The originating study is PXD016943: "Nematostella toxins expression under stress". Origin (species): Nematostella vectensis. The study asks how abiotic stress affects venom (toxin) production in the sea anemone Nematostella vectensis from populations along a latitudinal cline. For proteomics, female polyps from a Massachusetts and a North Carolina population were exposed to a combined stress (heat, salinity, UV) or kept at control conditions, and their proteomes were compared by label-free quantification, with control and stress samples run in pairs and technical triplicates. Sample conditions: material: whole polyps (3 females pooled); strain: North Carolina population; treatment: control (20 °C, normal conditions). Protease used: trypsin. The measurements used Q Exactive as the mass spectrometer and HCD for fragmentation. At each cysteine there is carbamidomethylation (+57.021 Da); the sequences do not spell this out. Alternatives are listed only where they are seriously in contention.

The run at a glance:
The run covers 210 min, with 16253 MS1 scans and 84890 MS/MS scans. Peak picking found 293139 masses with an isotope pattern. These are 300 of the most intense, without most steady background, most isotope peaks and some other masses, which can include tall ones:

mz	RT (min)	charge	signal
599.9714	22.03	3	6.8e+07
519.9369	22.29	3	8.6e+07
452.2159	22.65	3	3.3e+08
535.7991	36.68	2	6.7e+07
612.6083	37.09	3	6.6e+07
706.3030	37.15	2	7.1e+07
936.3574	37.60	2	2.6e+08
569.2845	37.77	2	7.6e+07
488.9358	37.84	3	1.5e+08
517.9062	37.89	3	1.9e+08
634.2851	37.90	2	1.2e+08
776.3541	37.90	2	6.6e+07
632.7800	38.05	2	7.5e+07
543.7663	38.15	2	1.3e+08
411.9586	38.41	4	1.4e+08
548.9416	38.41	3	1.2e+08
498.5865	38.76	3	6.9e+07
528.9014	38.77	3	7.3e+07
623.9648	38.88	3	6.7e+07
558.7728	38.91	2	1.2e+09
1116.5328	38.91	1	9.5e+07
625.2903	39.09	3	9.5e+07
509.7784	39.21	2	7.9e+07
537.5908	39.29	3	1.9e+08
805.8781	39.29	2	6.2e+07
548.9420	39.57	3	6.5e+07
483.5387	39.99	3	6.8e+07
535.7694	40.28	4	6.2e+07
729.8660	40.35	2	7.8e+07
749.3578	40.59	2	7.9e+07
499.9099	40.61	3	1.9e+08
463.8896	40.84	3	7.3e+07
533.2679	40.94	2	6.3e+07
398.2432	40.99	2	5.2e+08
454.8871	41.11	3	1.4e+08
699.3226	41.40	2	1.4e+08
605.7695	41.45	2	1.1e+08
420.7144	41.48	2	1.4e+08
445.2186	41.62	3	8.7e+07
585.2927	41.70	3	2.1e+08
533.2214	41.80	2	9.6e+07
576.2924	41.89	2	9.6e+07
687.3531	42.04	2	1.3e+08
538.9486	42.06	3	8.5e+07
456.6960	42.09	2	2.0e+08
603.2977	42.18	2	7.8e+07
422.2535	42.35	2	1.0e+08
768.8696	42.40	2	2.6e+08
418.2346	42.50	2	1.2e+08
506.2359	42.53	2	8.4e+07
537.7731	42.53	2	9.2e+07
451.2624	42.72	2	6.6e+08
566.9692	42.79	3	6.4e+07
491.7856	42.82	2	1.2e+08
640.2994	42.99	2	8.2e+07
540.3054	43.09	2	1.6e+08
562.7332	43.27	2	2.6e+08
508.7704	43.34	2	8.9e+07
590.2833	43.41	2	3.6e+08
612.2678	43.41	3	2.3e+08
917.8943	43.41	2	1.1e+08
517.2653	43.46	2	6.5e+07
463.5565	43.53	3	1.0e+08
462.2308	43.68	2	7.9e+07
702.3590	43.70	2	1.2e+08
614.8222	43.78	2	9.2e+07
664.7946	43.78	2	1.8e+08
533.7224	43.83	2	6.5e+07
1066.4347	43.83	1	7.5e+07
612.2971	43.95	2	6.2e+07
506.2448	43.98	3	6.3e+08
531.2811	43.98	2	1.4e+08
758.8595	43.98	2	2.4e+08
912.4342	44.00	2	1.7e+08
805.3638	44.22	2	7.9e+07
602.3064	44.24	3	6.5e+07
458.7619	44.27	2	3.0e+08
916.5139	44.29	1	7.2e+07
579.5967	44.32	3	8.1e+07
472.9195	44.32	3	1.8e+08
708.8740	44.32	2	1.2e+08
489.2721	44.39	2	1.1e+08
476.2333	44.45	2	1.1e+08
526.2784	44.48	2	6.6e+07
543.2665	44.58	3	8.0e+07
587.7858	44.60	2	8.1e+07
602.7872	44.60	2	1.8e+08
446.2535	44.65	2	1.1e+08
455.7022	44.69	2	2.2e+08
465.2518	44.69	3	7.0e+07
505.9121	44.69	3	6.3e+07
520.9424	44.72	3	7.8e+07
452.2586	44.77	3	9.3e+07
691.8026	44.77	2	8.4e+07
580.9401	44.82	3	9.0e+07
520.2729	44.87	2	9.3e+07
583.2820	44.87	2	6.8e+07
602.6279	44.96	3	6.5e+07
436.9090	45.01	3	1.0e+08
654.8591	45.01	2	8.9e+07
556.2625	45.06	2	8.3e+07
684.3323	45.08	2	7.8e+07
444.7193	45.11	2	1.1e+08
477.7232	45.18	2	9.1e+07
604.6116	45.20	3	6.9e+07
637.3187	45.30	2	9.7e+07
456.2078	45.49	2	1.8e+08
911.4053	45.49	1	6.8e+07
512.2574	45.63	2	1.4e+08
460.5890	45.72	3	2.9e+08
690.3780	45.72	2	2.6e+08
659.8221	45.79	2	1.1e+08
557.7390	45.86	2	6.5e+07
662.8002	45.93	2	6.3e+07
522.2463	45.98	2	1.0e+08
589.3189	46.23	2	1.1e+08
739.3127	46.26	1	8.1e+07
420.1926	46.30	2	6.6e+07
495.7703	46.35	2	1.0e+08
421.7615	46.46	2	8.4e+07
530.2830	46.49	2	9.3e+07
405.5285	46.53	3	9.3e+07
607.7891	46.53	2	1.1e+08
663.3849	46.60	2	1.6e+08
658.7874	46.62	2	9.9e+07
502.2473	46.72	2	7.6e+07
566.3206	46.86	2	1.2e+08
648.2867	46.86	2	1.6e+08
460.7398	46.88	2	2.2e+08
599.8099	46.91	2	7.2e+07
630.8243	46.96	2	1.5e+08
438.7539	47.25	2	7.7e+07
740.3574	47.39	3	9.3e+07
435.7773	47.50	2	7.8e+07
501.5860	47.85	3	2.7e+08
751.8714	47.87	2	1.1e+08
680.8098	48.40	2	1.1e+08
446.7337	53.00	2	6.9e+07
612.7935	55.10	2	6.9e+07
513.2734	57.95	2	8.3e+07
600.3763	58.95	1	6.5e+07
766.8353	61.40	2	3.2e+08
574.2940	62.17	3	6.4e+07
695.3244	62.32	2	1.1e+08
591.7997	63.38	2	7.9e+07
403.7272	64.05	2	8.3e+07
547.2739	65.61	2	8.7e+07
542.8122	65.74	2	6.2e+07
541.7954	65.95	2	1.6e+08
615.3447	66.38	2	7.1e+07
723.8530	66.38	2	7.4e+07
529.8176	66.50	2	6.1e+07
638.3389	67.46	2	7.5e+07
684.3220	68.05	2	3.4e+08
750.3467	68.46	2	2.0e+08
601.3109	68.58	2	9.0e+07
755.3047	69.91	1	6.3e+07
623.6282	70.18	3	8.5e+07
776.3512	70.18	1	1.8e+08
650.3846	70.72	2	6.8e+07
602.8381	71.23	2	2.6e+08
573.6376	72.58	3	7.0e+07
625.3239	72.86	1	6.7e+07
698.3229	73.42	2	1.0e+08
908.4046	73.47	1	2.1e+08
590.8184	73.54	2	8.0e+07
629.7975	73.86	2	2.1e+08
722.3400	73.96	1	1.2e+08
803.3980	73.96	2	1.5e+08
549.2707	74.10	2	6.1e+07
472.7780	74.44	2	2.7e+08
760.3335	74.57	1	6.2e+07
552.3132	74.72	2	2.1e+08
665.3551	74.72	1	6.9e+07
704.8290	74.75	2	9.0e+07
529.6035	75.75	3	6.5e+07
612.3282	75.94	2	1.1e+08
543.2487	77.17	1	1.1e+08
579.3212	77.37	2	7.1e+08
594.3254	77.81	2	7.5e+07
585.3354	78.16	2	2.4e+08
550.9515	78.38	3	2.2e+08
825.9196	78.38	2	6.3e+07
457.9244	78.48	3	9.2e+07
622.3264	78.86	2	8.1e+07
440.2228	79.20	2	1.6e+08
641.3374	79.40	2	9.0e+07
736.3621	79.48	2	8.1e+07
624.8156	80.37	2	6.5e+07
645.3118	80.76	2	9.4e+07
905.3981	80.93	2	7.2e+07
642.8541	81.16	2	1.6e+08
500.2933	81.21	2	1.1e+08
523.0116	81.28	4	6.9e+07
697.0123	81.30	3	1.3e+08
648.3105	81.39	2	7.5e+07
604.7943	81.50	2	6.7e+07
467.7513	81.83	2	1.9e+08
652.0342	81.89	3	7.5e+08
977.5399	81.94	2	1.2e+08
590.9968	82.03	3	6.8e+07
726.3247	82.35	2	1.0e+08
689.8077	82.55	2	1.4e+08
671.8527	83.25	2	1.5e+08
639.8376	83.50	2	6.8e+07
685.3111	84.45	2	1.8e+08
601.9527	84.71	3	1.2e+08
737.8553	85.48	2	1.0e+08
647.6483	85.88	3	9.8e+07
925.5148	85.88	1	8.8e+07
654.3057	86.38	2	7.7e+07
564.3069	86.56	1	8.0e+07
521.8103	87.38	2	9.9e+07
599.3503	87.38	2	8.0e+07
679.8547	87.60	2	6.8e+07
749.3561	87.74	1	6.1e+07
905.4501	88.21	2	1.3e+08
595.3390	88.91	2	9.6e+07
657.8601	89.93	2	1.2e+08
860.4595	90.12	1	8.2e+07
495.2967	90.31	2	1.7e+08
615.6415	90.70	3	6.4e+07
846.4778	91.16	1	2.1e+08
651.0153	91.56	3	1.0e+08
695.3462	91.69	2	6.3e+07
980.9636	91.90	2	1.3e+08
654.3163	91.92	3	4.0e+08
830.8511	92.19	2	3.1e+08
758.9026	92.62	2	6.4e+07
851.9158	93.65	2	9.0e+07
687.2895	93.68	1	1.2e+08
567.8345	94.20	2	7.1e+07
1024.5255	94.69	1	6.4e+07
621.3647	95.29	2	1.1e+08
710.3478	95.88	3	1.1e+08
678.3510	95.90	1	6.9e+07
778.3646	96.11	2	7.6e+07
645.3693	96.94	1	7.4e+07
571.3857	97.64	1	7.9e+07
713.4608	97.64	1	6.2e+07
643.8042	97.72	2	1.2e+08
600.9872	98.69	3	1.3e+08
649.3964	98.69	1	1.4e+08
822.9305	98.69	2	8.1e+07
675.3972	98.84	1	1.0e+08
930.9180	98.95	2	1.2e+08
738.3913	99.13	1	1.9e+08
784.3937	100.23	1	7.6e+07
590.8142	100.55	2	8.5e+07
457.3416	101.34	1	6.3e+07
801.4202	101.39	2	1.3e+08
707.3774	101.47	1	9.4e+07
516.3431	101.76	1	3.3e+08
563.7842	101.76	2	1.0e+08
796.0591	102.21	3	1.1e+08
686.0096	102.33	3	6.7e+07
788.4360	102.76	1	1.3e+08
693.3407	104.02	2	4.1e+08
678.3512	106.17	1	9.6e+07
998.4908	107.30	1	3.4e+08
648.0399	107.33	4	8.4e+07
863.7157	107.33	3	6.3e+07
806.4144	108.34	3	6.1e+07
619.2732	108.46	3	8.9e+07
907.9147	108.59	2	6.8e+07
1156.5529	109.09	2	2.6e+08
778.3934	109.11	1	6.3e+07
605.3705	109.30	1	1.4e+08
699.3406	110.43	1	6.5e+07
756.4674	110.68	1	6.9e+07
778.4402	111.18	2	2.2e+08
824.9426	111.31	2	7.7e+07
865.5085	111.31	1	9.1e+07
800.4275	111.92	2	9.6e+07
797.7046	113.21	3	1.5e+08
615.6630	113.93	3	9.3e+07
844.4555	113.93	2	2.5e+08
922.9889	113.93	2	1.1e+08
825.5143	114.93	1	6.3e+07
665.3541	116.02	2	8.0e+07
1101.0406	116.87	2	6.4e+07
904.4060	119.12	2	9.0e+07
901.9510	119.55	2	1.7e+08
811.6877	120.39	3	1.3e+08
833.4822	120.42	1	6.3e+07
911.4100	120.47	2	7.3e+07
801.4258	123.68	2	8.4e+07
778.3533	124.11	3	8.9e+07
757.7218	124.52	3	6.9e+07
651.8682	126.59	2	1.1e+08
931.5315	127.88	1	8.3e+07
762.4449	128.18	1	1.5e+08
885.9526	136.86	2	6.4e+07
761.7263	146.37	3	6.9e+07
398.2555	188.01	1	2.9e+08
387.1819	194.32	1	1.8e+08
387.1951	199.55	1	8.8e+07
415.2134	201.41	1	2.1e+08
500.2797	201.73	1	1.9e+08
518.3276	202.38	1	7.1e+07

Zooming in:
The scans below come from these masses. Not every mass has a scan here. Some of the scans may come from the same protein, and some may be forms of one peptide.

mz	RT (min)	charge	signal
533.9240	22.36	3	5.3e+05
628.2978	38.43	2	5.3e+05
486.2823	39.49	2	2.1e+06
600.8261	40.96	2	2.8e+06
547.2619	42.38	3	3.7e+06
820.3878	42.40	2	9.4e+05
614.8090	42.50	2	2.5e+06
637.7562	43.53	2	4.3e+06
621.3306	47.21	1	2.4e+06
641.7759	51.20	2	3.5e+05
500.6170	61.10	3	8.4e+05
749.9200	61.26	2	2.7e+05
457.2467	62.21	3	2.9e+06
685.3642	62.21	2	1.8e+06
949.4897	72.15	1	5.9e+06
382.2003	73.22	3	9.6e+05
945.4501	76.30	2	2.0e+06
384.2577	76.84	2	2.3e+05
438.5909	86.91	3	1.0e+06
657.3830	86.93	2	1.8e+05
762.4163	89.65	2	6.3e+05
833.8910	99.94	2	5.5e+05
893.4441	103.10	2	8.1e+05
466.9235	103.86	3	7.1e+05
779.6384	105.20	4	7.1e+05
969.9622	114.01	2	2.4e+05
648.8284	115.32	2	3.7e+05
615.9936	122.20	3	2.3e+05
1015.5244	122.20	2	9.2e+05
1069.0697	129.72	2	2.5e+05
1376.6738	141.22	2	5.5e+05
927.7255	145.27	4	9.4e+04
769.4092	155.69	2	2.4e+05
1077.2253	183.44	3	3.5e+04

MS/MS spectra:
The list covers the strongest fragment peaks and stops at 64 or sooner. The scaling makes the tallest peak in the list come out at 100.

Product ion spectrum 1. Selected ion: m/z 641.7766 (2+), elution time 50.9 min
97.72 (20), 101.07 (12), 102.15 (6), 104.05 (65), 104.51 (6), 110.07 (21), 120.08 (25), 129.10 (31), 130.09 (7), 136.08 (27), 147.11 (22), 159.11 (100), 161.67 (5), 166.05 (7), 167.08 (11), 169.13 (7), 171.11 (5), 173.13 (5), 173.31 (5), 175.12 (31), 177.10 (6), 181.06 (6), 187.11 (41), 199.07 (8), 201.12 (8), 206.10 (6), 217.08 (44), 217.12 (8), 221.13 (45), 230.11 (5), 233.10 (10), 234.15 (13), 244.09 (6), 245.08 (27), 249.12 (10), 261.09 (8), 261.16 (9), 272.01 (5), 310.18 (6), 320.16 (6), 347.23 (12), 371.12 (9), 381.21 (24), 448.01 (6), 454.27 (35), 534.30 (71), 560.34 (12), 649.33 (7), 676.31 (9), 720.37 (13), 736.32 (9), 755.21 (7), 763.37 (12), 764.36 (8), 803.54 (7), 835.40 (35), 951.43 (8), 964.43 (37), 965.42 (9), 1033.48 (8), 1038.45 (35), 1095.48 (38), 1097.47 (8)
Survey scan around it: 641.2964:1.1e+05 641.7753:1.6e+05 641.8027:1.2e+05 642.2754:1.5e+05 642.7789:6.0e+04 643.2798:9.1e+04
Identified fragments:
* 175.12 = y1
* 534.30 = y4
* 649.33 = y5
* 763.37 = y6
* 951.43 = y8
* 1038.45 = y9
* 245.08 = b2
* 371.12 = b4-H2O
* 217.08 = a2
* 104.05 = immonium M
* 136.08 = immonium Y
Best hit: DESGMNDPYVR - confident, 99%

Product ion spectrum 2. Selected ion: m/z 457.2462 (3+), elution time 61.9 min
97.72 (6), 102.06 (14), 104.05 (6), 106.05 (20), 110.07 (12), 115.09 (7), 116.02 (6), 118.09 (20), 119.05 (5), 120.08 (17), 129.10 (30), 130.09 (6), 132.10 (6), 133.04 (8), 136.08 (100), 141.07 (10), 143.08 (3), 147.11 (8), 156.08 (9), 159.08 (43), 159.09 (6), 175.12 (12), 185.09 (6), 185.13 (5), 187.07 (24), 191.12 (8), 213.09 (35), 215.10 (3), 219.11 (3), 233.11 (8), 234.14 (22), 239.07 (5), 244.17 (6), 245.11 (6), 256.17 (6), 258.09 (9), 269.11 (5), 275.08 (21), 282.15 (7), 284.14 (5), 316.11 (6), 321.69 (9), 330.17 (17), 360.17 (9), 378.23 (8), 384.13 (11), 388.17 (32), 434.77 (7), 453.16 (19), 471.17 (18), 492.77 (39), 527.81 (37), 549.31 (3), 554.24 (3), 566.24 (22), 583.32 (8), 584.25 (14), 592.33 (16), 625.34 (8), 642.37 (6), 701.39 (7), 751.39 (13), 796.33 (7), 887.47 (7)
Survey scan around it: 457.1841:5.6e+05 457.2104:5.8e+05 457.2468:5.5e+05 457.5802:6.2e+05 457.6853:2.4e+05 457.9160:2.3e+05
Identified fragments:
* 175.12 = y1
* 642.37 = y5
* 321.69 = y5++
* 378.23 = y6++
* 434.77 = y7++
* 527.81 = y9++
* 592.33 = y10++
* 187.07 = b2
* 316.11 = b3
* 625.34 = y5-NH3
* 583.32 = y10-H2O++
* 159.08 = a2
* 102.06 = immonium E
Best hit: DAEGEILPVRDR - confident, 99%

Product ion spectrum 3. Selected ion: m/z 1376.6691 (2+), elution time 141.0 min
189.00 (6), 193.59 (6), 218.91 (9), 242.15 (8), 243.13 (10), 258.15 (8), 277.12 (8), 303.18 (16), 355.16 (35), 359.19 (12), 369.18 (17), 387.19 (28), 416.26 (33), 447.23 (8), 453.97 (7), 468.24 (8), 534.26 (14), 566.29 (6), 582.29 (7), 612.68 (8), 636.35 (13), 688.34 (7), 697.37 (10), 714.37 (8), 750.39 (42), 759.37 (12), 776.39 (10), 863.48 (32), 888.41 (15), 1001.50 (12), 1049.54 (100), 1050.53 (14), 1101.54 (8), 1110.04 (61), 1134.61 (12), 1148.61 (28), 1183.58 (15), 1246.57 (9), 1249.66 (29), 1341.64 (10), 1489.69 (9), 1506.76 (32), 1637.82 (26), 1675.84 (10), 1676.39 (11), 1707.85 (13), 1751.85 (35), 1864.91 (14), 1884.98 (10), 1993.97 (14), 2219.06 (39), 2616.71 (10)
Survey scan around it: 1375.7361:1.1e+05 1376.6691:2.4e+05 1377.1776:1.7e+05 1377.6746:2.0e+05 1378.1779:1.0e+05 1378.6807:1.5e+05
Identified fragments:
* 303.18 = y2
* 416.26 = y3
* 636.35 = y5
* 750.39 = y6
* 863.48 = y7
* 1049.54 = y9
* 1148.61 = y10
* 1249.66 = y11
* 1506.76 = y13
* 1637.82 = y14
* 1751.85 = y15
* 1864.91 = y16
* 1993.97 = y17
* 2219.06 = y20
* 1110.04 = y20++
* 1183.58 = y21++
* 387.19 = b4
* 534.26 = b5
* 759.37 = b8
* 888.41 = b9
* 1001.50 = b10
* 1246.57 = b12
* 1101.54 = y20-NH3++
* 369.18 = b4-H2O
* 359.19 = a4
* 242.15 = internal LQ
* 243.13 = internal EI
* 258.15 = internal TVG
* 355.16 = internal PGAE
* 468.24 = internal PGAEI
* 582.29 = internal PGAEIN
Best hit: SALDFPGAEINMEQTVGELNGYLQR - probable, 90%

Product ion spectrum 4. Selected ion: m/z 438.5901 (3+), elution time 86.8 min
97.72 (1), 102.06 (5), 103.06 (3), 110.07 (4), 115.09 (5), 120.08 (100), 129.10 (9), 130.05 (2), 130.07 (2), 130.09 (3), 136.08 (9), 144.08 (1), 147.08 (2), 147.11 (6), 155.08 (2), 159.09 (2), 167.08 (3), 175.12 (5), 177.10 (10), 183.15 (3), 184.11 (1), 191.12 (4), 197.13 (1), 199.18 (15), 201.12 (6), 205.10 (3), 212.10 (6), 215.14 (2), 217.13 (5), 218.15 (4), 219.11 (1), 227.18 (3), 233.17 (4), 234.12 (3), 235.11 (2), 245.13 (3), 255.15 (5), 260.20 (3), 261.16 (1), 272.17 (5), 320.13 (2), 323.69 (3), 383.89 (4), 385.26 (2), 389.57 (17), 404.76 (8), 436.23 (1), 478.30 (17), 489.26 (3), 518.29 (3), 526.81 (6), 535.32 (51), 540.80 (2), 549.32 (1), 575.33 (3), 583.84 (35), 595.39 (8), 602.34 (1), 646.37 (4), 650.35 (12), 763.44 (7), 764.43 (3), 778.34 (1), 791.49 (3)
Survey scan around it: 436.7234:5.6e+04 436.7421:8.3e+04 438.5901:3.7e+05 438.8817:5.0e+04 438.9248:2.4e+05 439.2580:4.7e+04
Identified fragments:
* 175.12 = y1
* 272.17 = y2
* 385.26 = y3
* 595.39 = y5
* 404.76 = y7++
* 478.30 = y8++
* 535.32 = y9++
* 583.84 = y10++
* 389.57 = y10+++
* 245.13 = b2
* 255.15 = y2-NH3
* 791.49 = y7-NH3
* 526.81 = y9-NH3++
* 575.33 = y10-NH3++
* 217.13 = a2
* 177.10 = internal FG-CO
* 184.11 = internal PN-CO
* 199.18 = internal IL-CO
* 205.10 = internal FG
* 212.10 = internal PN
* 227.18 = internal IL
* 120.08 = immonium F
Best hit: FPNFGRPILPR - confident, 99%

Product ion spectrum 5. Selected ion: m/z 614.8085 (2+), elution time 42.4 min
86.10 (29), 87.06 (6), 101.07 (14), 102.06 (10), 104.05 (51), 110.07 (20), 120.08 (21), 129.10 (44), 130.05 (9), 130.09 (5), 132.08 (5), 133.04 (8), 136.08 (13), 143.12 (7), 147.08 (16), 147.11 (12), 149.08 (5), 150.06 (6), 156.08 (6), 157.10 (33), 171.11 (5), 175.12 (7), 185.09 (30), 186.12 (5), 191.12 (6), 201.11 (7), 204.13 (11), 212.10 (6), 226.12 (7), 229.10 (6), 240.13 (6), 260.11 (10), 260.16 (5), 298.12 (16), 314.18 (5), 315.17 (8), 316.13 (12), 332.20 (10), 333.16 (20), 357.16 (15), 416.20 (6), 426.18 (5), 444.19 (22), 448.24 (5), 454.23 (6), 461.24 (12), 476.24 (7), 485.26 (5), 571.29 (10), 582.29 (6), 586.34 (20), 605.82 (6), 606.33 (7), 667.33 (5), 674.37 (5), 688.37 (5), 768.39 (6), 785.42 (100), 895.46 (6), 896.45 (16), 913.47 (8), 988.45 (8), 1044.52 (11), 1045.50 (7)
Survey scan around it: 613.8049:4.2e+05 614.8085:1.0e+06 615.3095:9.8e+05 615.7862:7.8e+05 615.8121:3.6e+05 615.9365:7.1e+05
Identified fragments:
* 147.11 = y1
* 204.13 = y2
* 332.20 = y3
* 461.24 = y4
* 688.37 = y6
* 785.42 = y7
* 913.47 = y8
* 1044.52 = y9
* 571.29 = y10++
* 185.09 = b2
* 316.13 = b3
* 444.19 = b4
* 129.10 = y1-H2O
* 130.09 = y1-NH3
* 186.12 = y2-H2O
* 314.18 = y3-H2O
* 315.17 = y3-NH3
* 768.39 = y7-NH3
* 895.46 = y8-H2O
* 896.45 = y8-NH3
* 448.24 = y8-H2O++
* 298.12 = b3-H2O
* 426.18 = b4-H2O
* 157.10 = a2
* 416.20 = a4
* 201.11 = internal PM-CO
* 212.10 = internal PN
* 226.12 = internal QP
* 229.10 = internal PM
* 260.11 = internal MQ
* 357.16 = internal PMQ
* 454.23 = internal PNIE
* 582.29 = internal PNIEQ
* 86.10 = immonium L/I
* 87.06 = immonium N
* 101.07 = immonium Q
* 102.06 = immonium E
* 104.05 = immonium M
Best hit: SPMQPNIEQGK - confident, 99%

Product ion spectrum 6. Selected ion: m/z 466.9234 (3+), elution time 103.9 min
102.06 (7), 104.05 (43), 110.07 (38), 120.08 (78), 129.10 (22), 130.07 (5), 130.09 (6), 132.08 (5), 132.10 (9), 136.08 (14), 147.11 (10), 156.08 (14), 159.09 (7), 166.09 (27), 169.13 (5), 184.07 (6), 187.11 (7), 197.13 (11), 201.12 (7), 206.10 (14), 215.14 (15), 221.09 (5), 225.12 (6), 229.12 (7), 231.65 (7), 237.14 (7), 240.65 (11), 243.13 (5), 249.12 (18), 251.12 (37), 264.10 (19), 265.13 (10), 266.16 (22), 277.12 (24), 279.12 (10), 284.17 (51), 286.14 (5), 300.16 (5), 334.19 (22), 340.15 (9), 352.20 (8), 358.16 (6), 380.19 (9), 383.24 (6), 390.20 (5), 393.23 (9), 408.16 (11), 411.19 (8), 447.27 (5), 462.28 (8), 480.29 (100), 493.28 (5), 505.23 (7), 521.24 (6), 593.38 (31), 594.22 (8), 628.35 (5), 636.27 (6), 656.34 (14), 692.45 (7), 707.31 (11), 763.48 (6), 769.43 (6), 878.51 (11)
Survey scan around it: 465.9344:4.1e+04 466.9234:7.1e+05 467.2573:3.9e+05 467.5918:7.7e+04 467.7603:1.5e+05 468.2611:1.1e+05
Identified fragments:
* 147.11 = y1
* 284.17 = y2
* 383.24 = y3
* 480.29 = y4
* 240.65 = y4++
* 593.38 = y5
* 692.45 = y6
* 763.48 = y7
* 878.51 = y8
* 279.12 = b2
* 408.16 = b3
* 521.24 = b4
* 636.27 = b5
* 707.31 = b6
* 129.10 = y1-H2O
* 130.09 = y1-NH3
* 266.16 = y2-H2O
* 462.28 = y4-H2O
* 251.12 = a2
* 169.13 = internal PV-CO
* 197.13 = internal PV
* 201.12 = internal LD-CO
* 215.14 = internal EL-CO
* 225.12 = internal EL-H2O
* 229.12 = internal LD
* 237.14 = internal VH
* 243.13 = internal EL
* 249.12 = internal FE-CO
* 277.12 = internal FE
* 286.14 = internal DAV
* 300.16 = internal LDA
* 334.19 = internal PVH
* 340.15 = internal ELD-H2O
* 358.16 = internal ELD
* 390.20 = internal FEL
* 447.27 = internal IPVH
* 505.23 = internal FELD
* 102.06 = immonium E
* 104.05 = immonium M
* 110.07 = immonium H
* 120.08 = immonium F
Best hit: MFELDAVIPVHK - confident, 99%

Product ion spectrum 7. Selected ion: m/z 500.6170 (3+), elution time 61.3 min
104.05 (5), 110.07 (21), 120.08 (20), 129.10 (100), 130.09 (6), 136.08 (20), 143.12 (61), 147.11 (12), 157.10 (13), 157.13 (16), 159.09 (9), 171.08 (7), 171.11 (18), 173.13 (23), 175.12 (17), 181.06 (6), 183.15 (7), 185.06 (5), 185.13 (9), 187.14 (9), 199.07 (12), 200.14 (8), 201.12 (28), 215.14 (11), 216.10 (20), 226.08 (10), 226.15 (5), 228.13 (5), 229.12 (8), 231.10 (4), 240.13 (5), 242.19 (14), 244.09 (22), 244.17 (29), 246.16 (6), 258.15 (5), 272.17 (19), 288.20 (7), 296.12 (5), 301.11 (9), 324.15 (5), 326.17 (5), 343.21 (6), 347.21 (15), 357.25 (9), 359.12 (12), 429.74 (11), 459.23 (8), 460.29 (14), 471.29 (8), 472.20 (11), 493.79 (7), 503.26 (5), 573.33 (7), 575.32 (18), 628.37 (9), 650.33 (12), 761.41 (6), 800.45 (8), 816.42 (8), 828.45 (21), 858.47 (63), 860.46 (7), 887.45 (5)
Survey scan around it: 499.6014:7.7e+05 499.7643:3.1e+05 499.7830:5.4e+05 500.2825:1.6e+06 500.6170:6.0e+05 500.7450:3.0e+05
Identified fragments:
* 175.12 = y1
* 246.16 = y2
* 347.21 = y3
* 460.29 = y4
* 575.32 = y5
* 761.41 = y7
* 858.47 = y8
* 429.74 = y8++
* 493.79 = y9++
* 628.37 = y12++
* 244.09 = b2
* 301.11 = b3
* 226.08 = b2-H2O
* 216.10 = a2
Best hit: NEGVLKPSVDITAR via the M+1 peak - confident, 99%

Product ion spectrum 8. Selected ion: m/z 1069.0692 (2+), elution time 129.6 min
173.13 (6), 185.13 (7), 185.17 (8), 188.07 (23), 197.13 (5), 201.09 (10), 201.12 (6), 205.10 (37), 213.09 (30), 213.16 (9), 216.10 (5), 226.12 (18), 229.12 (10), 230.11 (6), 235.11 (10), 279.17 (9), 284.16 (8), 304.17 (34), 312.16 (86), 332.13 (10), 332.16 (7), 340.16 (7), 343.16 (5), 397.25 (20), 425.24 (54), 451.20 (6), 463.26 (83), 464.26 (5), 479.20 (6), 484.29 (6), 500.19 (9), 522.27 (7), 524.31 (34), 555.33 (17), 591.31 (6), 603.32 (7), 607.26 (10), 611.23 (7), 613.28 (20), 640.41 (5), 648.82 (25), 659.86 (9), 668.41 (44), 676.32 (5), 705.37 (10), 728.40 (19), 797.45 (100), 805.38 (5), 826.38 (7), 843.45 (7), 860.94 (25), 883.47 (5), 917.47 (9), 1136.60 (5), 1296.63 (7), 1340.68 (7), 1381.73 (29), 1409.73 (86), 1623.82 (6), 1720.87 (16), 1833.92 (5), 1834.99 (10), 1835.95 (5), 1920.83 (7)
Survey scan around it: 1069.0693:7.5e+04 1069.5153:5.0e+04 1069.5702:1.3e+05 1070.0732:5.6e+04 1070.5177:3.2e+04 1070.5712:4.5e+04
Identified fragments:
* 205.10 = y1
* 304.17 = y2
* 728.40 = y6
* 1340.68 = y11
* 484.29 = b4
* 555.33 = b5
* 668.41 = b6
* 797.45 = b7
* 1136.60 = b10
* 1296.63 = b11
* 648.82 = b11++
* 1409.73 = b12
* 705.37 = b12++
* 1720.87 = b15
* 860.94 = b15++
* 1833.92 = b16
* 917.47 = b16++
* 640.41 = a6
* 1381.73 = a12
* 185.13 = internal AI
* 185.17 = internal VI-CO
* 213.09 = internal PD
* 213.16 = internal VI
* 226.12 = internal PQ
* 312.16 = internal PDV
* 340.16 = internal PQN
* 425.24 = internal IPDV
* 500.19 = internal PQNC
* 524.31 = internal PDVIV
* 613.28 = internal PQNCI
Best hit: LRDVAIEPQNCIPDVIVW - confident, 99%

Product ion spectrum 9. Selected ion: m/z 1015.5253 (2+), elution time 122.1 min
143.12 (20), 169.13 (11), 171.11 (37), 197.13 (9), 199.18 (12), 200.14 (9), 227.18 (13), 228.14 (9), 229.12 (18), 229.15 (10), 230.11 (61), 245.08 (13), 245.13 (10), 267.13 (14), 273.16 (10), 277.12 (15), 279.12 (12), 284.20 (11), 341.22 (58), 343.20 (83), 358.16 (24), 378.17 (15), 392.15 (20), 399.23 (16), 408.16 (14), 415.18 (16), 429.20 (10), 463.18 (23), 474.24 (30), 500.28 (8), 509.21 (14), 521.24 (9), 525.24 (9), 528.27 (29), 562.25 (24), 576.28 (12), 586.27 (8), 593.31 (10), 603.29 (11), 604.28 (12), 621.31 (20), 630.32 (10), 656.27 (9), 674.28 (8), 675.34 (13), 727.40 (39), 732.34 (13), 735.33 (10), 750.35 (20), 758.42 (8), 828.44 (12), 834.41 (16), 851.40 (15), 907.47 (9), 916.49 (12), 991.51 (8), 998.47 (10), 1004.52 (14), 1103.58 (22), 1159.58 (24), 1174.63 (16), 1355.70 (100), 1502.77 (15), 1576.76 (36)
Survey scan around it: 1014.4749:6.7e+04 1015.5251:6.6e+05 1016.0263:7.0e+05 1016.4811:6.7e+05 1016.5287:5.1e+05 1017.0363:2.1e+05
Identified fragments:
* 727.40 = y6
* 828.44 = y7
* 991.51 = y8
* 1576.76 = y13
* 227.18 = b2
* 341.22 = b3
* 199.18 = a2
Best hit: IINLPVEEMYTPPMNIR - probable, 90%

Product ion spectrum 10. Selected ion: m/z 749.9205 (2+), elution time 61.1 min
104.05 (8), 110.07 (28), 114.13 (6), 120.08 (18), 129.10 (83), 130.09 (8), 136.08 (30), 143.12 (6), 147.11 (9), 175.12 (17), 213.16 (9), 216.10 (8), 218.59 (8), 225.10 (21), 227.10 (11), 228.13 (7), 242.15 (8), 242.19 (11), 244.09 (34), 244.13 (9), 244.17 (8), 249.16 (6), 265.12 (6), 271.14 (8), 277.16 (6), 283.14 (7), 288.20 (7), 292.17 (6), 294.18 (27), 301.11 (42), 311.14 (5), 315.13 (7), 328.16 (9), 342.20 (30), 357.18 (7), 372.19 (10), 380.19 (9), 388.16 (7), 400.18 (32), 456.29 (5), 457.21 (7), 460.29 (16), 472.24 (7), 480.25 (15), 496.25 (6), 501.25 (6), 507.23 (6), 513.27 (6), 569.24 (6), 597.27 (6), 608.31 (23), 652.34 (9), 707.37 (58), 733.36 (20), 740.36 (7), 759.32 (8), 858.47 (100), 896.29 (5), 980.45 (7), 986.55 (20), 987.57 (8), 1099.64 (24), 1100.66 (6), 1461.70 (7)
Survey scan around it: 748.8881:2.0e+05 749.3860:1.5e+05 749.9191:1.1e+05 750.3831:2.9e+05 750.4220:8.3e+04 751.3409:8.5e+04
Identified fragments:
* 175.12 = y1
* 460.29 = y4
* 858.47 = y8
* 986.55 = y9
* 1099.64 = y10
* 244.09 = b2
* 301.11 = b3
* 400.18 = b4
* 513.27 = b5
* 216.10 = a2
* 372.19 = a4
Best hit: NEGVLKPSVDITAR - confident, 99%

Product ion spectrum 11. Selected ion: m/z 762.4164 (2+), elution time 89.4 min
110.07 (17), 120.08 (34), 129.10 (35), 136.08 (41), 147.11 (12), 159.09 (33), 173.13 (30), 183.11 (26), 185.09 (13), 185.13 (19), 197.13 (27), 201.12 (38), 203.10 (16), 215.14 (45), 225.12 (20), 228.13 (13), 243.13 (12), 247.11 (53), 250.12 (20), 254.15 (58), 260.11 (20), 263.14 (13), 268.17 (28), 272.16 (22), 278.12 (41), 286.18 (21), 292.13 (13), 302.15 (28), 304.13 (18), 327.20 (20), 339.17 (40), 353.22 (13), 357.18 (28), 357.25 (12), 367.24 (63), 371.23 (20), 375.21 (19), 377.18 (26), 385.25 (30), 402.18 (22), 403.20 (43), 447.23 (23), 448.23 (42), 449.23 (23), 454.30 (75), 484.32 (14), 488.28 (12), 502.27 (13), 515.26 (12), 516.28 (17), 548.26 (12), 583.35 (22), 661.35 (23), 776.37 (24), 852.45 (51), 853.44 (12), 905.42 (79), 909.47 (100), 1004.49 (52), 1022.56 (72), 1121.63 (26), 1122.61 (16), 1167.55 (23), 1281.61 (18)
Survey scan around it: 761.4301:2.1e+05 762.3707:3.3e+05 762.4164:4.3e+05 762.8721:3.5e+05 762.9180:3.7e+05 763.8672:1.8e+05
Identified fragments:
* 147.11 = y1
* 357.25 = y3
* 454.30 = y4
* 583.35 = y5
* 852.45 = y8
* 909.47 = y9
* 1022.56 = y10
* 1121.63 = y11
* 201.12 = b2
* 272.16 = b3
* 403.20 = b4
* 502.27 = b5
* 129.10 = y1-H2O
* 183.11 = b2-H2O
* 254.15 = b3-H2O
* 173.13 = a2
* 375.21 = a4
* 268.17 = internal LGP
* 302.15 = internal AMV
* 304.13 = internal TAM
* 367.24 = internal VLGP
Best hit: VTAMVLGPGDEPPIK - confident, 99%

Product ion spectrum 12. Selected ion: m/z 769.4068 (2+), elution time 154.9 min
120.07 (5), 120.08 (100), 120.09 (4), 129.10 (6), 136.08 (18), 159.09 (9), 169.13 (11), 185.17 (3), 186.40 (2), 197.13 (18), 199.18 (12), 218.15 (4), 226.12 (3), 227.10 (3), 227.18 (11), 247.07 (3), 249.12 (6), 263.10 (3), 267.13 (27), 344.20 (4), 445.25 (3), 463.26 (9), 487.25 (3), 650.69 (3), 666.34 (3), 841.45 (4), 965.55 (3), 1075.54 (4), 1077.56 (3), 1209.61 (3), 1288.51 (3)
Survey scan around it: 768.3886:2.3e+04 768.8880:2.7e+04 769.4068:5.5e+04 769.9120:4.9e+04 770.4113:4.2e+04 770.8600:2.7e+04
Identified fragments:
* 120.07 = y1
* 267.13 = y2
* 463.26 = y4
* 227.18 = b2
* 841.45 = b7
* 1075.54 = b9
* 249.12 = y2-H2O
* 445.25 = y4-H2O
* 199.18 = a2
* 169.13 = internal PV-CO
* 197.13 = internal PV
* 344.20 = internal PVF
* 120.08 = immonium F
* 136.08 = immonium Y
* 159.09 = immonium W
Best hit: LLLEGWEYAPVFT - probable, 90%

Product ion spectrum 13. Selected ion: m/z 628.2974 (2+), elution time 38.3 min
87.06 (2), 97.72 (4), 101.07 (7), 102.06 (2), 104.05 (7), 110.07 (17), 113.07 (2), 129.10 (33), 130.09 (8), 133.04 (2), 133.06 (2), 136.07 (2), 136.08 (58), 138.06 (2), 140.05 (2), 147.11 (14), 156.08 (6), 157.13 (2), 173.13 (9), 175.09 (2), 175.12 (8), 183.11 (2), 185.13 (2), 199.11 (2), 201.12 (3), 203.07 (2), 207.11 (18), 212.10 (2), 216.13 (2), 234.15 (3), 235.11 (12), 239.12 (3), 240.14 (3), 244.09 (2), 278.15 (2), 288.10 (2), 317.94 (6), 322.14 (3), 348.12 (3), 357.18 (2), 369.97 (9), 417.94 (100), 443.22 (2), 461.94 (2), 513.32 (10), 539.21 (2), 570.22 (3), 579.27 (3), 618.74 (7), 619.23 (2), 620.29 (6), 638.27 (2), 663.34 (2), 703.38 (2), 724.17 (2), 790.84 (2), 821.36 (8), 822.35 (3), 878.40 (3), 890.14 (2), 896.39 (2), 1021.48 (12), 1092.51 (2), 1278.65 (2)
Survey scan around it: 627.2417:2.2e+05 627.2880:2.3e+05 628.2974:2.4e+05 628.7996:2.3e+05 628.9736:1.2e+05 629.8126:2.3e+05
Identified fragments:
* 147.11 = y1
* 234.15 = y2
* 579.27 = y5
* 821.36 = y7
* 1021.48 = y9
* 1092.51 = y10
* 235.11 = b2
* 322.14 = b3
* 129.10 = y1-H2O
* 130.09 = y1-NH3
* 216.13 = y2-H2O
* 207.11 = a2
* 87.06 = immonium N
* 101.07 = immonium Q
* 102.06 = immonium E
* 136.08 = immonium Y
Best hit: YASLNQTEDSK - confident, 99%

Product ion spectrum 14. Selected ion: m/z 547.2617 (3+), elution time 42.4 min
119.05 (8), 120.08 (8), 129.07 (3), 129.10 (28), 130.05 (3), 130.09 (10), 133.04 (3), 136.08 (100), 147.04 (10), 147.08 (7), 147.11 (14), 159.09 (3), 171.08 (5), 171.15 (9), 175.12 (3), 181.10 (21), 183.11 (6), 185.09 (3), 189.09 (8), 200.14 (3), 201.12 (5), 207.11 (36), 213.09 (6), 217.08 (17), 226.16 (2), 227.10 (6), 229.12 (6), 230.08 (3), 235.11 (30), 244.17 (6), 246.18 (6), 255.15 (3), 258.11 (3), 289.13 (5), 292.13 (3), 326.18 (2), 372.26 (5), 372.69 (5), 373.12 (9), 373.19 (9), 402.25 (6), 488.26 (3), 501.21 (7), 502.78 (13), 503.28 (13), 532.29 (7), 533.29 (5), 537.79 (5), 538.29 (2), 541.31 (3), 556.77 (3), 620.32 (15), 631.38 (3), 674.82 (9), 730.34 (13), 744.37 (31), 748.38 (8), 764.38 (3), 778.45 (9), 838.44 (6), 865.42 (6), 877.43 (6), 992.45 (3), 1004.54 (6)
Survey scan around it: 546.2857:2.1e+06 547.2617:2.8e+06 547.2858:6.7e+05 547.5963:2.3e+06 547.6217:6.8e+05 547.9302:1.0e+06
Identified fragments:
* 147.11 = y1
* 246.18 = y2
* 503.28 = y4
* 631.38 = y5
* 778.45 = y6
* 1004.54 = y8
* 502.78 = y8++
* 674.82 = y11++
* 292.13 = b2
* 129.10 = y1-H2O
* 130.09 = y1-NH3
* 730.34 = y12-NH3++
* 120.08 = immonium F
* 136.08 = immonium Y
Best hit: YQDDNPEFKEQVK - confident, 99%

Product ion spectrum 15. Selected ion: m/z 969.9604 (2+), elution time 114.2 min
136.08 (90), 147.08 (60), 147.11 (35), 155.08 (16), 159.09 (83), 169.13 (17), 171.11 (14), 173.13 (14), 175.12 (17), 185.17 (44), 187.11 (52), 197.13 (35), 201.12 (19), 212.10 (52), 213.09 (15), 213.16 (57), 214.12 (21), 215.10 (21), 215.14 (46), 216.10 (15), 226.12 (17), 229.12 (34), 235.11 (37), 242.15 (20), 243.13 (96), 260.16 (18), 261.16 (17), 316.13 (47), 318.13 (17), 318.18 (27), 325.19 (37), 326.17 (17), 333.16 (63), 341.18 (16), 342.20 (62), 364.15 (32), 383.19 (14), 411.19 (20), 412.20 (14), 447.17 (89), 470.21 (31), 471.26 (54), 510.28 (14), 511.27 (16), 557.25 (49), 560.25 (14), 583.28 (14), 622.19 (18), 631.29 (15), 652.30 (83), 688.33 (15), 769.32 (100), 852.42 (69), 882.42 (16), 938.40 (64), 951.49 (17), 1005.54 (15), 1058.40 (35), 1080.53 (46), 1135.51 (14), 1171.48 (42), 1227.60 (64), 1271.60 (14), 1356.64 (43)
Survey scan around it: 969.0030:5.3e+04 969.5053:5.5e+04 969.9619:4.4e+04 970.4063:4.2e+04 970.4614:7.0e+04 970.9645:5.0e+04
Identified fragments:
* 147.11 = y1
* 318.18 = y3
* 652.30 = y6
* 852.42 = y8
* 951.49 = y9
* 1080.53 = y10
* 1227.60 = y11
* 1356.64 = y12
* 215.10 = b2
* 583.28 = b6
* 187.11 = a2
* 326.17 = internal PVE
* 383.19 = internal GPVE
* 136.08 = immonium Y
Best hit: DVDGPVEFEVSIGNYGNK - confident, 99%

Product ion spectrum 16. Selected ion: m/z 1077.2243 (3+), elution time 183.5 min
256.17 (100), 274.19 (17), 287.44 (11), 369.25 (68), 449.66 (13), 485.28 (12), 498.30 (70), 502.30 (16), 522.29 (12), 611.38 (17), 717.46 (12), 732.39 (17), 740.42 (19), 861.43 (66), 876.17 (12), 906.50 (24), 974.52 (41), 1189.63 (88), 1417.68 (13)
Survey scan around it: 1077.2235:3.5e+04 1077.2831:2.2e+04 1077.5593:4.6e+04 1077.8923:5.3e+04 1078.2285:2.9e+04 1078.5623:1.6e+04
Identified fragments:
* 274.19 = y2
* 502.30 = y4
* 732.39 = y6
* 861.43 = y7
* 974.52 = y8
* 1189.63 = y10
* 256.17 = b2
* 369.25 = b3
* 498.30 = b4
* 611.38 = b5
* 740.42 = b6
* 485.28 = y4-NH3
Best hit: [+43.0058]-VLIELETTLGSNEIEQEVSQIETEDIVR - possible, 40%

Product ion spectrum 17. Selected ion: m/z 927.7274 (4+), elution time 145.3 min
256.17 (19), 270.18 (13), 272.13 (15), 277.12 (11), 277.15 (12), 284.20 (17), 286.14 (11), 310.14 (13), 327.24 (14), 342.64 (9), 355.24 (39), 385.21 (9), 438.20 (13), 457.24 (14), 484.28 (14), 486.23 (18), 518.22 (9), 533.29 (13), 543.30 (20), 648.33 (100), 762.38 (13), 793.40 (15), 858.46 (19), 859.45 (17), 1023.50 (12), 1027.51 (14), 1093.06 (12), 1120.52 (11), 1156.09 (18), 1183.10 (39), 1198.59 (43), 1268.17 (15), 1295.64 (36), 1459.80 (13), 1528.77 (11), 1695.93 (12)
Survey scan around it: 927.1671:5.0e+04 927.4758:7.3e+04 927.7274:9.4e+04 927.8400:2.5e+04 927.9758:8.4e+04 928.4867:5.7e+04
Identified fragments:
* 533.29 = y4
* 858.46 = y7
* 1198.59 = y10
* 1295.64 = y11
* 277.15 = b2
* 286.14 = internal EGV
* 438.20 = internal PPNE
Best hit: IYPLPEAEGVDPDLPETVFTNLPPNEPIDCVVR via the M+2 peak - possible, 40%; IYPLPEAEGVDPDLPETVFTN[+0.9840]LPPNEPIDCVVR via the M+1 peak - unlikely, 20%

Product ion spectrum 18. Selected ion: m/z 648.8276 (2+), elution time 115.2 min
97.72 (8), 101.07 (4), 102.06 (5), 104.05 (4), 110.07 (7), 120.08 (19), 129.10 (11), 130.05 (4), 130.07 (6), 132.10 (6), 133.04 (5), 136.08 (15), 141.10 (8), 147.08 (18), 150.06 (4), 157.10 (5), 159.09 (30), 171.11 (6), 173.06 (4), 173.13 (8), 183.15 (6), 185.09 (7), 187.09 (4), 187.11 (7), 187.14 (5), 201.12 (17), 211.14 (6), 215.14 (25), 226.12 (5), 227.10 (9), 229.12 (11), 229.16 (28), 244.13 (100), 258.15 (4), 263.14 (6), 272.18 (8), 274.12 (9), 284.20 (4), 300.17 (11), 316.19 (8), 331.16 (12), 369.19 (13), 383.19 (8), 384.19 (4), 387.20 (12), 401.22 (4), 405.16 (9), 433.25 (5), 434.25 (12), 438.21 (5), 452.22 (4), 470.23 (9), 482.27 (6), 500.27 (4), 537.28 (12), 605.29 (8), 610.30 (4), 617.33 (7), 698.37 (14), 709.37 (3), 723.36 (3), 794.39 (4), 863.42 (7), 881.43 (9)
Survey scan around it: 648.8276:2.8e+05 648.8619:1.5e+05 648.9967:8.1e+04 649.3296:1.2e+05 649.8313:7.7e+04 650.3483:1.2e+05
Identified fragments:
* 147.08 = y1
* 244.13 = y2
* 331.16 = y3
* 610.30 = b6
* 709.37 = b7
* 130.05 = y1-NH3
* 226.12 = y2-H2O
* 227.10 = y2-NH3
* 384.19 = y4-H2O
* 438.21 = internal PPGW
* 537.28 = internal PPGWV
* 101.07 = immonium Q
* 159.09 = immonium W
Best hit: ATPPGWVWASPQ - probable, 85%

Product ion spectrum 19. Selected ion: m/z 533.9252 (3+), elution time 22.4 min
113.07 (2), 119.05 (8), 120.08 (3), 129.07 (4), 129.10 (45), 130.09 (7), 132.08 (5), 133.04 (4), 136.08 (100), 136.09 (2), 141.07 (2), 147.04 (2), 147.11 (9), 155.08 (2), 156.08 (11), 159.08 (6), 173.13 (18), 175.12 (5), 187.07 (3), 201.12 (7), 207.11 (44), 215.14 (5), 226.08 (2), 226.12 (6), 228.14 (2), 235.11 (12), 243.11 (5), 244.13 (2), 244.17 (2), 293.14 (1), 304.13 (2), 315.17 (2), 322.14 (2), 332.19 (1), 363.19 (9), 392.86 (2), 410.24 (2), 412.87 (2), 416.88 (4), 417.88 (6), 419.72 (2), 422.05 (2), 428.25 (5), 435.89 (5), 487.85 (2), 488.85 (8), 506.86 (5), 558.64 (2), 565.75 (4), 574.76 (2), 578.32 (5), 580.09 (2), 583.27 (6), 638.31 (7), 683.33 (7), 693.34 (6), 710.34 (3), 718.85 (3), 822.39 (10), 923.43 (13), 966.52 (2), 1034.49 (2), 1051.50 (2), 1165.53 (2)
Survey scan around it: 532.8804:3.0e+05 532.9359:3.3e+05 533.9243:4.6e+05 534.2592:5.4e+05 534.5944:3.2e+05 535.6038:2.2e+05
Relative to scan 13, this peptide measures about 344.17 Da heavier. Recurring here: scan 13's b2, b3 and y1. Moved by the same mass: that scan's y2 to 578.32 (y5 here), y5 to 923.43 (y8 here), y7 to 1165.53 (y10 here).
Identified fragments:
* 147.11 = y1
* 363.19 = y3
* 578.32 = y5
* 693.34 = y6
* 822.39 = y7
* 923.43 = y8
* 1051.50 = y9
* 1165.53 = y10
* 583.27 = y10++
* 683.33 = y12++
* 718.85 = y13++
* 235.11 = b2
* 322.14 = b3
* 129.10 = y1-H2O
* 130.09 = y1-NH3
* 574.76 = y10-NH3++
* 304.13 = b3-H2O
* 207.11 = a2
* 141.07 = internal AS-H2O
* 159.08 = internal AS
* 173.13 = internal SL-CO
* 201.12 = internal SL
* 228.14 = internal LN
* 243.11 = internal NQ
* 315.17 = internal SLN
* 136.08 = immonium Y
Best hit: YASLNQTEDSKSEK - confident, 99%

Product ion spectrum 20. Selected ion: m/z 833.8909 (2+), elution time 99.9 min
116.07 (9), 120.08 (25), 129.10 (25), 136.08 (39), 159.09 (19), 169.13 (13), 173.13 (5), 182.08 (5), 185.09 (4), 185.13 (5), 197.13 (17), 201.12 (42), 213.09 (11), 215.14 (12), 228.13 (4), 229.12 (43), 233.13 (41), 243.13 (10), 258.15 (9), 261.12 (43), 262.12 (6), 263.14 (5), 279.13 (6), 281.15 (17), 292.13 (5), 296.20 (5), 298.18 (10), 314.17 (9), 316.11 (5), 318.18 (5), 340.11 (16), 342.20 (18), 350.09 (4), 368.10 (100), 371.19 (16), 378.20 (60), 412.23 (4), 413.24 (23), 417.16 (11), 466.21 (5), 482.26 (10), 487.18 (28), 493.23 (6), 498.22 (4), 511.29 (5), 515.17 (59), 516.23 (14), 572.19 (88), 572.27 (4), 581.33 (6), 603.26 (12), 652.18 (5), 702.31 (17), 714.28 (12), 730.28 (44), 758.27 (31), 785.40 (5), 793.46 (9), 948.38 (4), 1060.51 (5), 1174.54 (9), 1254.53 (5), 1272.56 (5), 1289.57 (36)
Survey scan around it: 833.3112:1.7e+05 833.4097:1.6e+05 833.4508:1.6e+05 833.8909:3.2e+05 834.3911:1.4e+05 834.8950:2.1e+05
Identified fragments:
* 281.15 = y2
* 378.20 = y3
* 493.23 = y4
* 1254.53 = y11
* 229.12 = b2
* 342.20 = b3
* 413.24 = b4
* 785.40 = b7
* 1060.51 = b10
* 1174.54 = b11
* 1289.57 = b12
* 263.14 = y2-H2O
* 1272.56 = b12-NH3
* 201.12 = a2
* 136.08 = immonium Y
Best hit: DLLAKDESGMNDPYV - confident, 99%

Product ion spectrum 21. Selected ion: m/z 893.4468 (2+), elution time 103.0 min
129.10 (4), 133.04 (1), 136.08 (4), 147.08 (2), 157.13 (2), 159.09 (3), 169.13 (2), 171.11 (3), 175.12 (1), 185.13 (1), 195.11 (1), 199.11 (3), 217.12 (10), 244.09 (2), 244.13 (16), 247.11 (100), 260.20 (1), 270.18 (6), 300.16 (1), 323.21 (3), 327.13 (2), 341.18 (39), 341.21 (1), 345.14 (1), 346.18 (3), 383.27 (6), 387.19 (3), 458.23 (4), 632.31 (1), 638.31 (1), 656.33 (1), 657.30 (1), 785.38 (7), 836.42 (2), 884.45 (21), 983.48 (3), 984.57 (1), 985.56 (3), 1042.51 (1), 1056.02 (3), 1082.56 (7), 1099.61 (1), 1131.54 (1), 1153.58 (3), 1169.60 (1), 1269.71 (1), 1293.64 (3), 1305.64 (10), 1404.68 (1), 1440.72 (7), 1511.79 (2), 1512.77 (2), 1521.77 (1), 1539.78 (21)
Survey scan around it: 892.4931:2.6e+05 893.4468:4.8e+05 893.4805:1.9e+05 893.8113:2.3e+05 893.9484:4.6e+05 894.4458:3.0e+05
Identified fragments:
* 247.11 = y2
* 346.18 = y3
* 387.19 = b4
* 458.23 = b5
* 656.33 = b7
* 1293.64 = b13
* 1440.72 = b14
* 1539.78 = b15
* 638.31 = b7-H2O
* 1521.77 = b15-H2O
* 157.13 = internal AL-CO
* 171.11 = internal PT-CO
* 185.13 = internal AL
* 195.11 = internal PP
* 199.11 = internal PT
* 300.16 = internal ALD
* 323.21 = internal PPK
Best hit: SALDAPTPPKEDAFVPM - probable, 90%

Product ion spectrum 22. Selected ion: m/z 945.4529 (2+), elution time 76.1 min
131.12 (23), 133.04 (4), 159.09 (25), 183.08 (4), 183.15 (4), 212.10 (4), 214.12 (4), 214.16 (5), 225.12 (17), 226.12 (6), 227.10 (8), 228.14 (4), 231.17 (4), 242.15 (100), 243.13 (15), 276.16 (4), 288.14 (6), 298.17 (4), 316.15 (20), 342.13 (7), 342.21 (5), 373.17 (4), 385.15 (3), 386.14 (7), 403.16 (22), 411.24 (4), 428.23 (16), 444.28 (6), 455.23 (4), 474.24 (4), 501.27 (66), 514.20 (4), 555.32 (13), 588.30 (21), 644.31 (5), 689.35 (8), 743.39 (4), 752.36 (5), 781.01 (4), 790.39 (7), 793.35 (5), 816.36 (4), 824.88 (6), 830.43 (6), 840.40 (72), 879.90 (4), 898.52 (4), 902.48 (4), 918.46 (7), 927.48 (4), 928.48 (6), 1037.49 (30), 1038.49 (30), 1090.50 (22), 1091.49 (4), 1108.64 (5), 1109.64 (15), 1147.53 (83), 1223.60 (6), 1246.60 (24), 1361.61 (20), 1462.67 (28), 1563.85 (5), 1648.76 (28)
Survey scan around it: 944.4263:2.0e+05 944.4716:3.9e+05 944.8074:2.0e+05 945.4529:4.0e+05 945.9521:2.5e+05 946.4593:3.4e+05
Identified fragments:
* 276.16 = y2
* 501.27 = y4
* 588.30 = y5
* 689.35 = y6
* 790.39 = y7
* 918.46 = y8
* 1090.50 = y10
* 1147.53 = y11
* 1246.60 = y12
* 1361.61 = y13
* 1462.67 = y14
* 1648.76 = y15
* 824.88 = y15++
* 242.15 = b2
* 428.23 = b3
* 644.31 = b5
* 816.36 = y15-NH3++
* 879.90 = y16-H2O++
* 225.12 = b2-NH3
* 840.40 = b8-NH3
* 214.16 = a2
* 214.12 = internal VGG
* 226.12 = internal PQ
* 288.14 = internal WT
* 316.15 = internal TDV
* 373.17 = internal TDVG
* 385.15 = internal WTD-H2O
* 403.16 = internal WTD
* 159.09 = immonium W
Best hit: IQWTDVGGDQTTSPQEK - confident, 99%

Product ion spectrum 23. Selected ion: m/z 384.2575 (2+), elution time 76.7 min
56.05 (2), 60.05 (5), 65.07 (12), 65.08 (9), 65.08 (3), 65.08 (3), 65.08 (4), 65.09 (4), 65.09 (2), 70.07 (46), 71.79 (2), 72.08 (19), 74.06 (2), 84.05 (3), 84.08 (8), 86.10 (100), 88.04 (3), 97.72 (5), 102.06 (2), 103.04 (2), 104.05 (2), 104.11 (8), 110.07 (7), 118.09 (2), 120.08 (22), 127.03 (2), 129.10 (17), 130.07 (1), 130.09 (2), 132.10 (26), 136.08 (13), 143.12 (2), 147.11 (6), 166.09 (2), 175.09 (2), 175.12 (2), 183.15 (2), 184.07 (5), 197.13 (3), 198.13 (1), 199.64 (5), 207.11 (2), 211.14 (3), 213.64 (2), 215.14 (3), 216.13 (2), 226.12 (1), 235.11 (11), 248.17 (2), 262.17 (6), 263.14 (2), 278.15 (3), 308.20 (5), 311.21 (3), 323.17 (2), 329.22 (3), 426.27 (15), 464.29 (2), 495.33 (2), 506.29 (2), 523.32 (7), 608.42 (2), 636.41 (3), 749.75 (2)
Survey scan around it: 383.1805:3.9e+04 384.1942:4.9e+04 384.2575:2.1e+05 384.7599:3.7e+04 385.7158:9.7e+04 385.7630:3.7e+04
Identified fragments:
* 132.10 = y1
* 216.13 = b2
* 329.22 = b3
* 426.27 = b4
* 213.64 = b4++
* 523.32 = b5
* 262.17 = b5++
* 636.41 = b6
* 198.13 = b2-H2O
* 311.21 = b3-H2O
* 60.05 = a1
* 495.33 = a5
* 183.15 = internal LP-CO
* 211.14 = internal LP
* 308.20 = internal LPP
* 70.07 = immonium P
* 84.08 = immonium K-NH3
* 86.10 = immonium L/I
Best hit: SKLPPIL - probable, 85%

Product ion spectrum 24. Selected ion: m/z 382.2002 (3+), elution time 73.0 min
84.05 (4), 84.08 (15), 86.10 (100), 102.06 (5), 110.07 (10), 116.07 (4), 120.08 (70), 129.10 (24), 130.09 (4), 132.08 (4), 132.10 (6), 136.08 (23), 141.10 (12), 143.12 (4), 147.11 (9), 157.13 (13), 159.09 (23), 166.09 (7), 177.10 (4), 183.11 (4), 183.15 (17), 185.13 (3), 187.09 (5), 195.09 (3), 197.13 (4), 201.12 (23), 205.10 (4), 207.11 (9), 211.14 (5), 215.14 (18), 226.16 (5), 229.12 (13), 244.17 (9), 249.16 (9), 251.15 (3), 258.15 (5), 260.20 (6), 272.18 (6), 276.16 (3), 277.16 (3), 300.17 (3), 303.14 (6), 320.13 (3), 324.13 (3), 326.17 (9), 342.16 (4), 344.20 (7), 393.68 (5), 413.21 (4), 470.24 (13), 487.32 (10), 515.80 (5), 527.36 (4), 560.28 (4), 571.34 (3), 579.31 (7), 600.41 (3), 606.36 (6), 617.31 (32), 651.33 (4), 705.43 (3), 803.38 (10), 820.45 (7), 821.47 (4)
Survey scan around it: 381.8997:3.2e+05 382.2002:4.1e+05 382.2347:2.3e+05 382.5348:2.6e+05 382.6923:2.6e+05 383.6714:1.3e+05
Identified fragments:
* 147.11 = y1
* 276.16 = y2
* 413.21 = y3
* 207.11 = y3++
* 470.24 = y4
* 617.31 = y5
* 803.38 = y6
* 229.12 = b2
* 129.10 = y1-H2O
* 130.09 = y1-NH3
* 258.15 = y2-H2O
* 393.68 = y6-NH3++
* 201.12 = a2
* 177.10 = internal FG-CO
* 195.09 = internal GH
* 205.10 = internal FG
* 272.18 = internal LW-CO
* 300.17 = internal LW
* 324.13 = internal GHE
* 342.16 = internal FGH
* 84.05 = immonium E-H2O
* 84.08 = immonium K-NH3
* 86.10 = immonium L/I
* 102.06 = immonium E
* 110.07 = immonium H
* 120.08 = immonium F
* 159.09 = immonium W
Best hit: VELWFGHEK - confident, 99%

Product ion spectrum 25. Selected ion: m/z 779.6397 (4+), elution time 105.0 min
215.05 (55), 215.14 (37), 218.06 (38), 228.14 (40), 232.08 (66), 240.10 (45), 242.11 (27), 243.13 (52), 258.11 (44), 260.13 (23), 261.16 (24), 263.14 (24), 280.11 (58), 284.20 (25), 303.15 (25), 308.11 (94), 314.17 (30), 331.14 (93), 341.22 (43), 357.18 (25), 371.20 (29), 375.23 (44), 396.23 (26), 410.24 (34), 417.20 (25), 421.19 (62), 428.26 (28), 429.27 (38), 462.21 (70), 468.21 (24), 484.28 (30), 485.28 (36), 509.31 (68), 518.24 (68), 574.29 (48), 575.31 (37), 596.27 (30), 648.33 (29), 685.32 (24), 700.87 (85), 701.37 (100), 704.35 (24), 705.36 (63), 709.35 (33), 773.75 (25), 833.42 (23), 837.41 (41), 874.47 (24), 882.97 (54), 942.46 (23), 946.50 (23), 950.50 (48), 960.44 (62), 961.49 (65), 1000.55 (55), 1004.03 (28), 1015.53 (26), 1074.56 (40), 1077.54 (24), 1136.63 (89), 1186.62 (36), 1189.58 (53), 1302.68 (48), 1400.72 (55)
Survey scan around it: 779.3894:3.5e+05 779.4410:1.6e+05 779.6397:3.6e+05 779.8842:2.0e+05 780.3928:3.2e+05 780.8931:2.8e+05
Identified fragments:
* 1400.72 = y12
* 700.87 = y12++
* 1077.54 = y19++
* 961.49 = y26+++
* 232.08 = b2
* 960.44 = b9
* 1074.56 = y9-NH3
* 1189.58 = y10-NH3
* 701.37 = y12++ isotope
Best hit: ACPRPGFSSPDGELELPPDKFIEPSGWK via the M+2 peak - possible, 60%

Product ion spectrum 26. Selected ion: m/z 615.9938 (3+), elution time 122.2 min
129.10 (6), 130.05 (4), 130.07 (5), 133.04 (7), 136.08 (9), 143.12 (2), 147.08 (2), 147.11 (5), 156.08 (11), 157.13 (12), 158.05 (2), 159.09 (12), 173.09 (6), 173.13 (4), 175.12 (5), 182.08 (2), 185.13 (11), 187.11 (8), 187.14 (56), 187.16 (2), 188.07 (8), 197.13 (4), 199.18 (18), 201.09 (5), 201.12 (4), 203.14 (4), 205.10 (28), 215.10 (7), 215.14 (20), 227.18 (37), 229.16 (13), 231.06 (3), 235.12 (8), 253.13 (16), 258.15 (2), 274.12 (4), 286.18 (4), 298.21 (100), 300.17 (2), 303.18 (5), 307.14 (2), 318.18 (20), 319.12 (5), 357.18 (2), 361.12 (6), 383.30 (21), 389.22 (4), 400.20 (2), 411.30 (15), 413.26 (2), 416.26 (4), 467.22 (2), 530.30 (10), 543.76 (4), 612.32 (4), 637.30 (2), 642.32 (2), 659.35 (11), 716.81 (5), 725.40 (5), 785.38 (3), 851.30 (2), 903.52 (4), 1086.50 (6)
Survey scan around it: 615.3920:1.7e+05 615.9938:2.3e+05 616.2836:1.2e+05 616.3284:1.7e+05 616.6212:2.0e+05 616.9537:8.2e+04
Identified fragments:
* 175.12 = y1
* 303.18 = y2
* 416.26 = y3
* 530.30 = y4
* 659.35 = y5
* 612.32 = b5
* 725.40 = b6
* 642.32 = y5-NH3
Best hit: IFHVDLFDSLENIQR - probable, 90%

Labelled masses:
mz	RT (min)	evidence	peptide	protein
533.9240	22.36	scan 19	YASLNQTEDSKSEK	C2 domain-containing protein (A7RZG6)
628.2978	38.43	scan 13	YASLNQTEDSK	C2 domain-containing protein (A7RZG6)
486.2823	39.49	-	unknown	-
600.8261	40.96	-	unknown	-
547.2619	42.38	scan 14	YQDDNPEFKEQVK	C2 domain-containing protein (A7RZG6)
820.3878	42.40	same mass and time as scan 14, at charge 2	YQDDNPEFKEQVK	C2 domain-containing protein (A7RZG6)
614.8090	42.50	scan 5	SPMQPNIEQGK	C2 domain-containing protein (A7RZG6)
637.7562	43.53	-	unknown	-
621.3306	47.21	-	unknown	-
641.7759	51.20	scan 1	DESGMNDPYVR	C2 domain-containing protein (A7RZG6)
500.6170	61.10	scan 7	NEGVLKPSVDITAR via the M+1 peak	C2 domain-containing protein (A7RZG6)
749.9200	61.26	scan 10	NEGVLKPSVDITAR	C2 domain-containing protein (A7RZG6)
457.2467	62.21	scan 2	DAEGEILPVRDR	C2 domain-containing protein (A7RZG6)
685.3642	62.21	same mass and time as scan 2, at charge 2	DAEGEILPVRDR	C2 domain-containing protein (A7RZG6)
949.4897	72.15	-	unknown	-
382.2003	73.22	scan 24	VELWFGHEK	C2 domain-containing protein (A7RZG6)
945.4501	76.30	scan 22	IQWTDVGGDQTTSPQEK	C2 domain-containing protein (A7RZG6)
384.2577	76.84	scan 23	SKLPPIL	C2 domain-containing protein (A7RZG6)
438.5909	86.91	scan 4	FPNFGRPILPR	C2 domain-containing protein (A7RZG6)
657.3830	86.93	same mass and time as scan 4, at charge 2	FPNFGRPILPR	C2 domain-containing protein (A7RZG6)
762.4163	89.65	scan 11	VTAMVLGPGDEPPIK	C2 domain-containing protein (A7RZG6)
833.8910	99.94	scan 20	DLLAKDESGMNDPYV	C2 domain-containing protein (A7RZG6)
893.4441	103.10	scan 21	SALDAPTPPKEDAFVPM	C2 domain-containing protein (A7RZG6)
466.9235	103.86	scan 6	MFELDAVIPVHK	C2 domain-containing protein (A7RZG6)
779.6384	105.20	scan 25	ACPRPGFSSPDGELELPPDKFIEPSGWK via the M+2 peak (uncertain)	C2 domain-containing protein (A7RZG6), if the peptide is right
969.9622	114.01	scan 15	DVDGPVEFEVSIGNYGNK	C2 domain-containing protein (A7RZG6)
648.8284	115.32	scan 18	ATPPGWVWASPQ	C2 domain-containing protein (A7RZG6)
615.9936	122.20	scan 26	IFHVDLFDSLENIQR	C2 domain-containing protein (A7RZG6)
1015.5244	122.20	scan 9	IINLPVEEMYTPPMNIR	C2 domain-containing protein (A7RZG6)
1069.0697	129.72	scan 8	LRDVAIEPQNCIPDVIVW	C2 domain-containing protein (A7RZG6)
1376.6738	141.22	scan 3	SALDFPGAEINMEQTVGELNGYLQR	C2 domain-containing protein (A7RZG6)
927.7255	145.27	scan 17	IYPLPEAEGVDPDLPETVFTNLPPNEPIDCVVR via the M+2 peak (only a guess)	C2 domain-containing protein (A7RZG6), if the peptide is right
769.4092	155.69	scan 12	LLLEGWEYAPVFT	C2 domain-containing protein (A7RZG6)
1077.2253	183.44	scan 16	[+43.0058]-VLIELETTLGSNEIEQEVSQIETEDIVR (only a guess)	C2 domain-containing protein (A7RZG6), if the peptide is right

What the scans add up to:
- Scans 1, 2, 3, 4, 5, 6, 7, 8, 9, 10, 11, 12, 13, 14, 15, 18, 19, 20, 21, 22, 23, 24 and 26: 22 peptides of C2 domain-containing protein (NEMVEDRAFT_v1g98802, A7RZG6). These scans cover residues 124-138, 223-235, 387-404, 473-489, 542-584, 645-653, 762-790, 850-862, 897-903, 943-958, 984-998, 1100-1111, 1164-1174, 1176-1192, 1258-1271, 1412-1423, 1560-1570 and 1581-1594 of its 1854 residues. Scans 16, 17 and 25 may belong here too.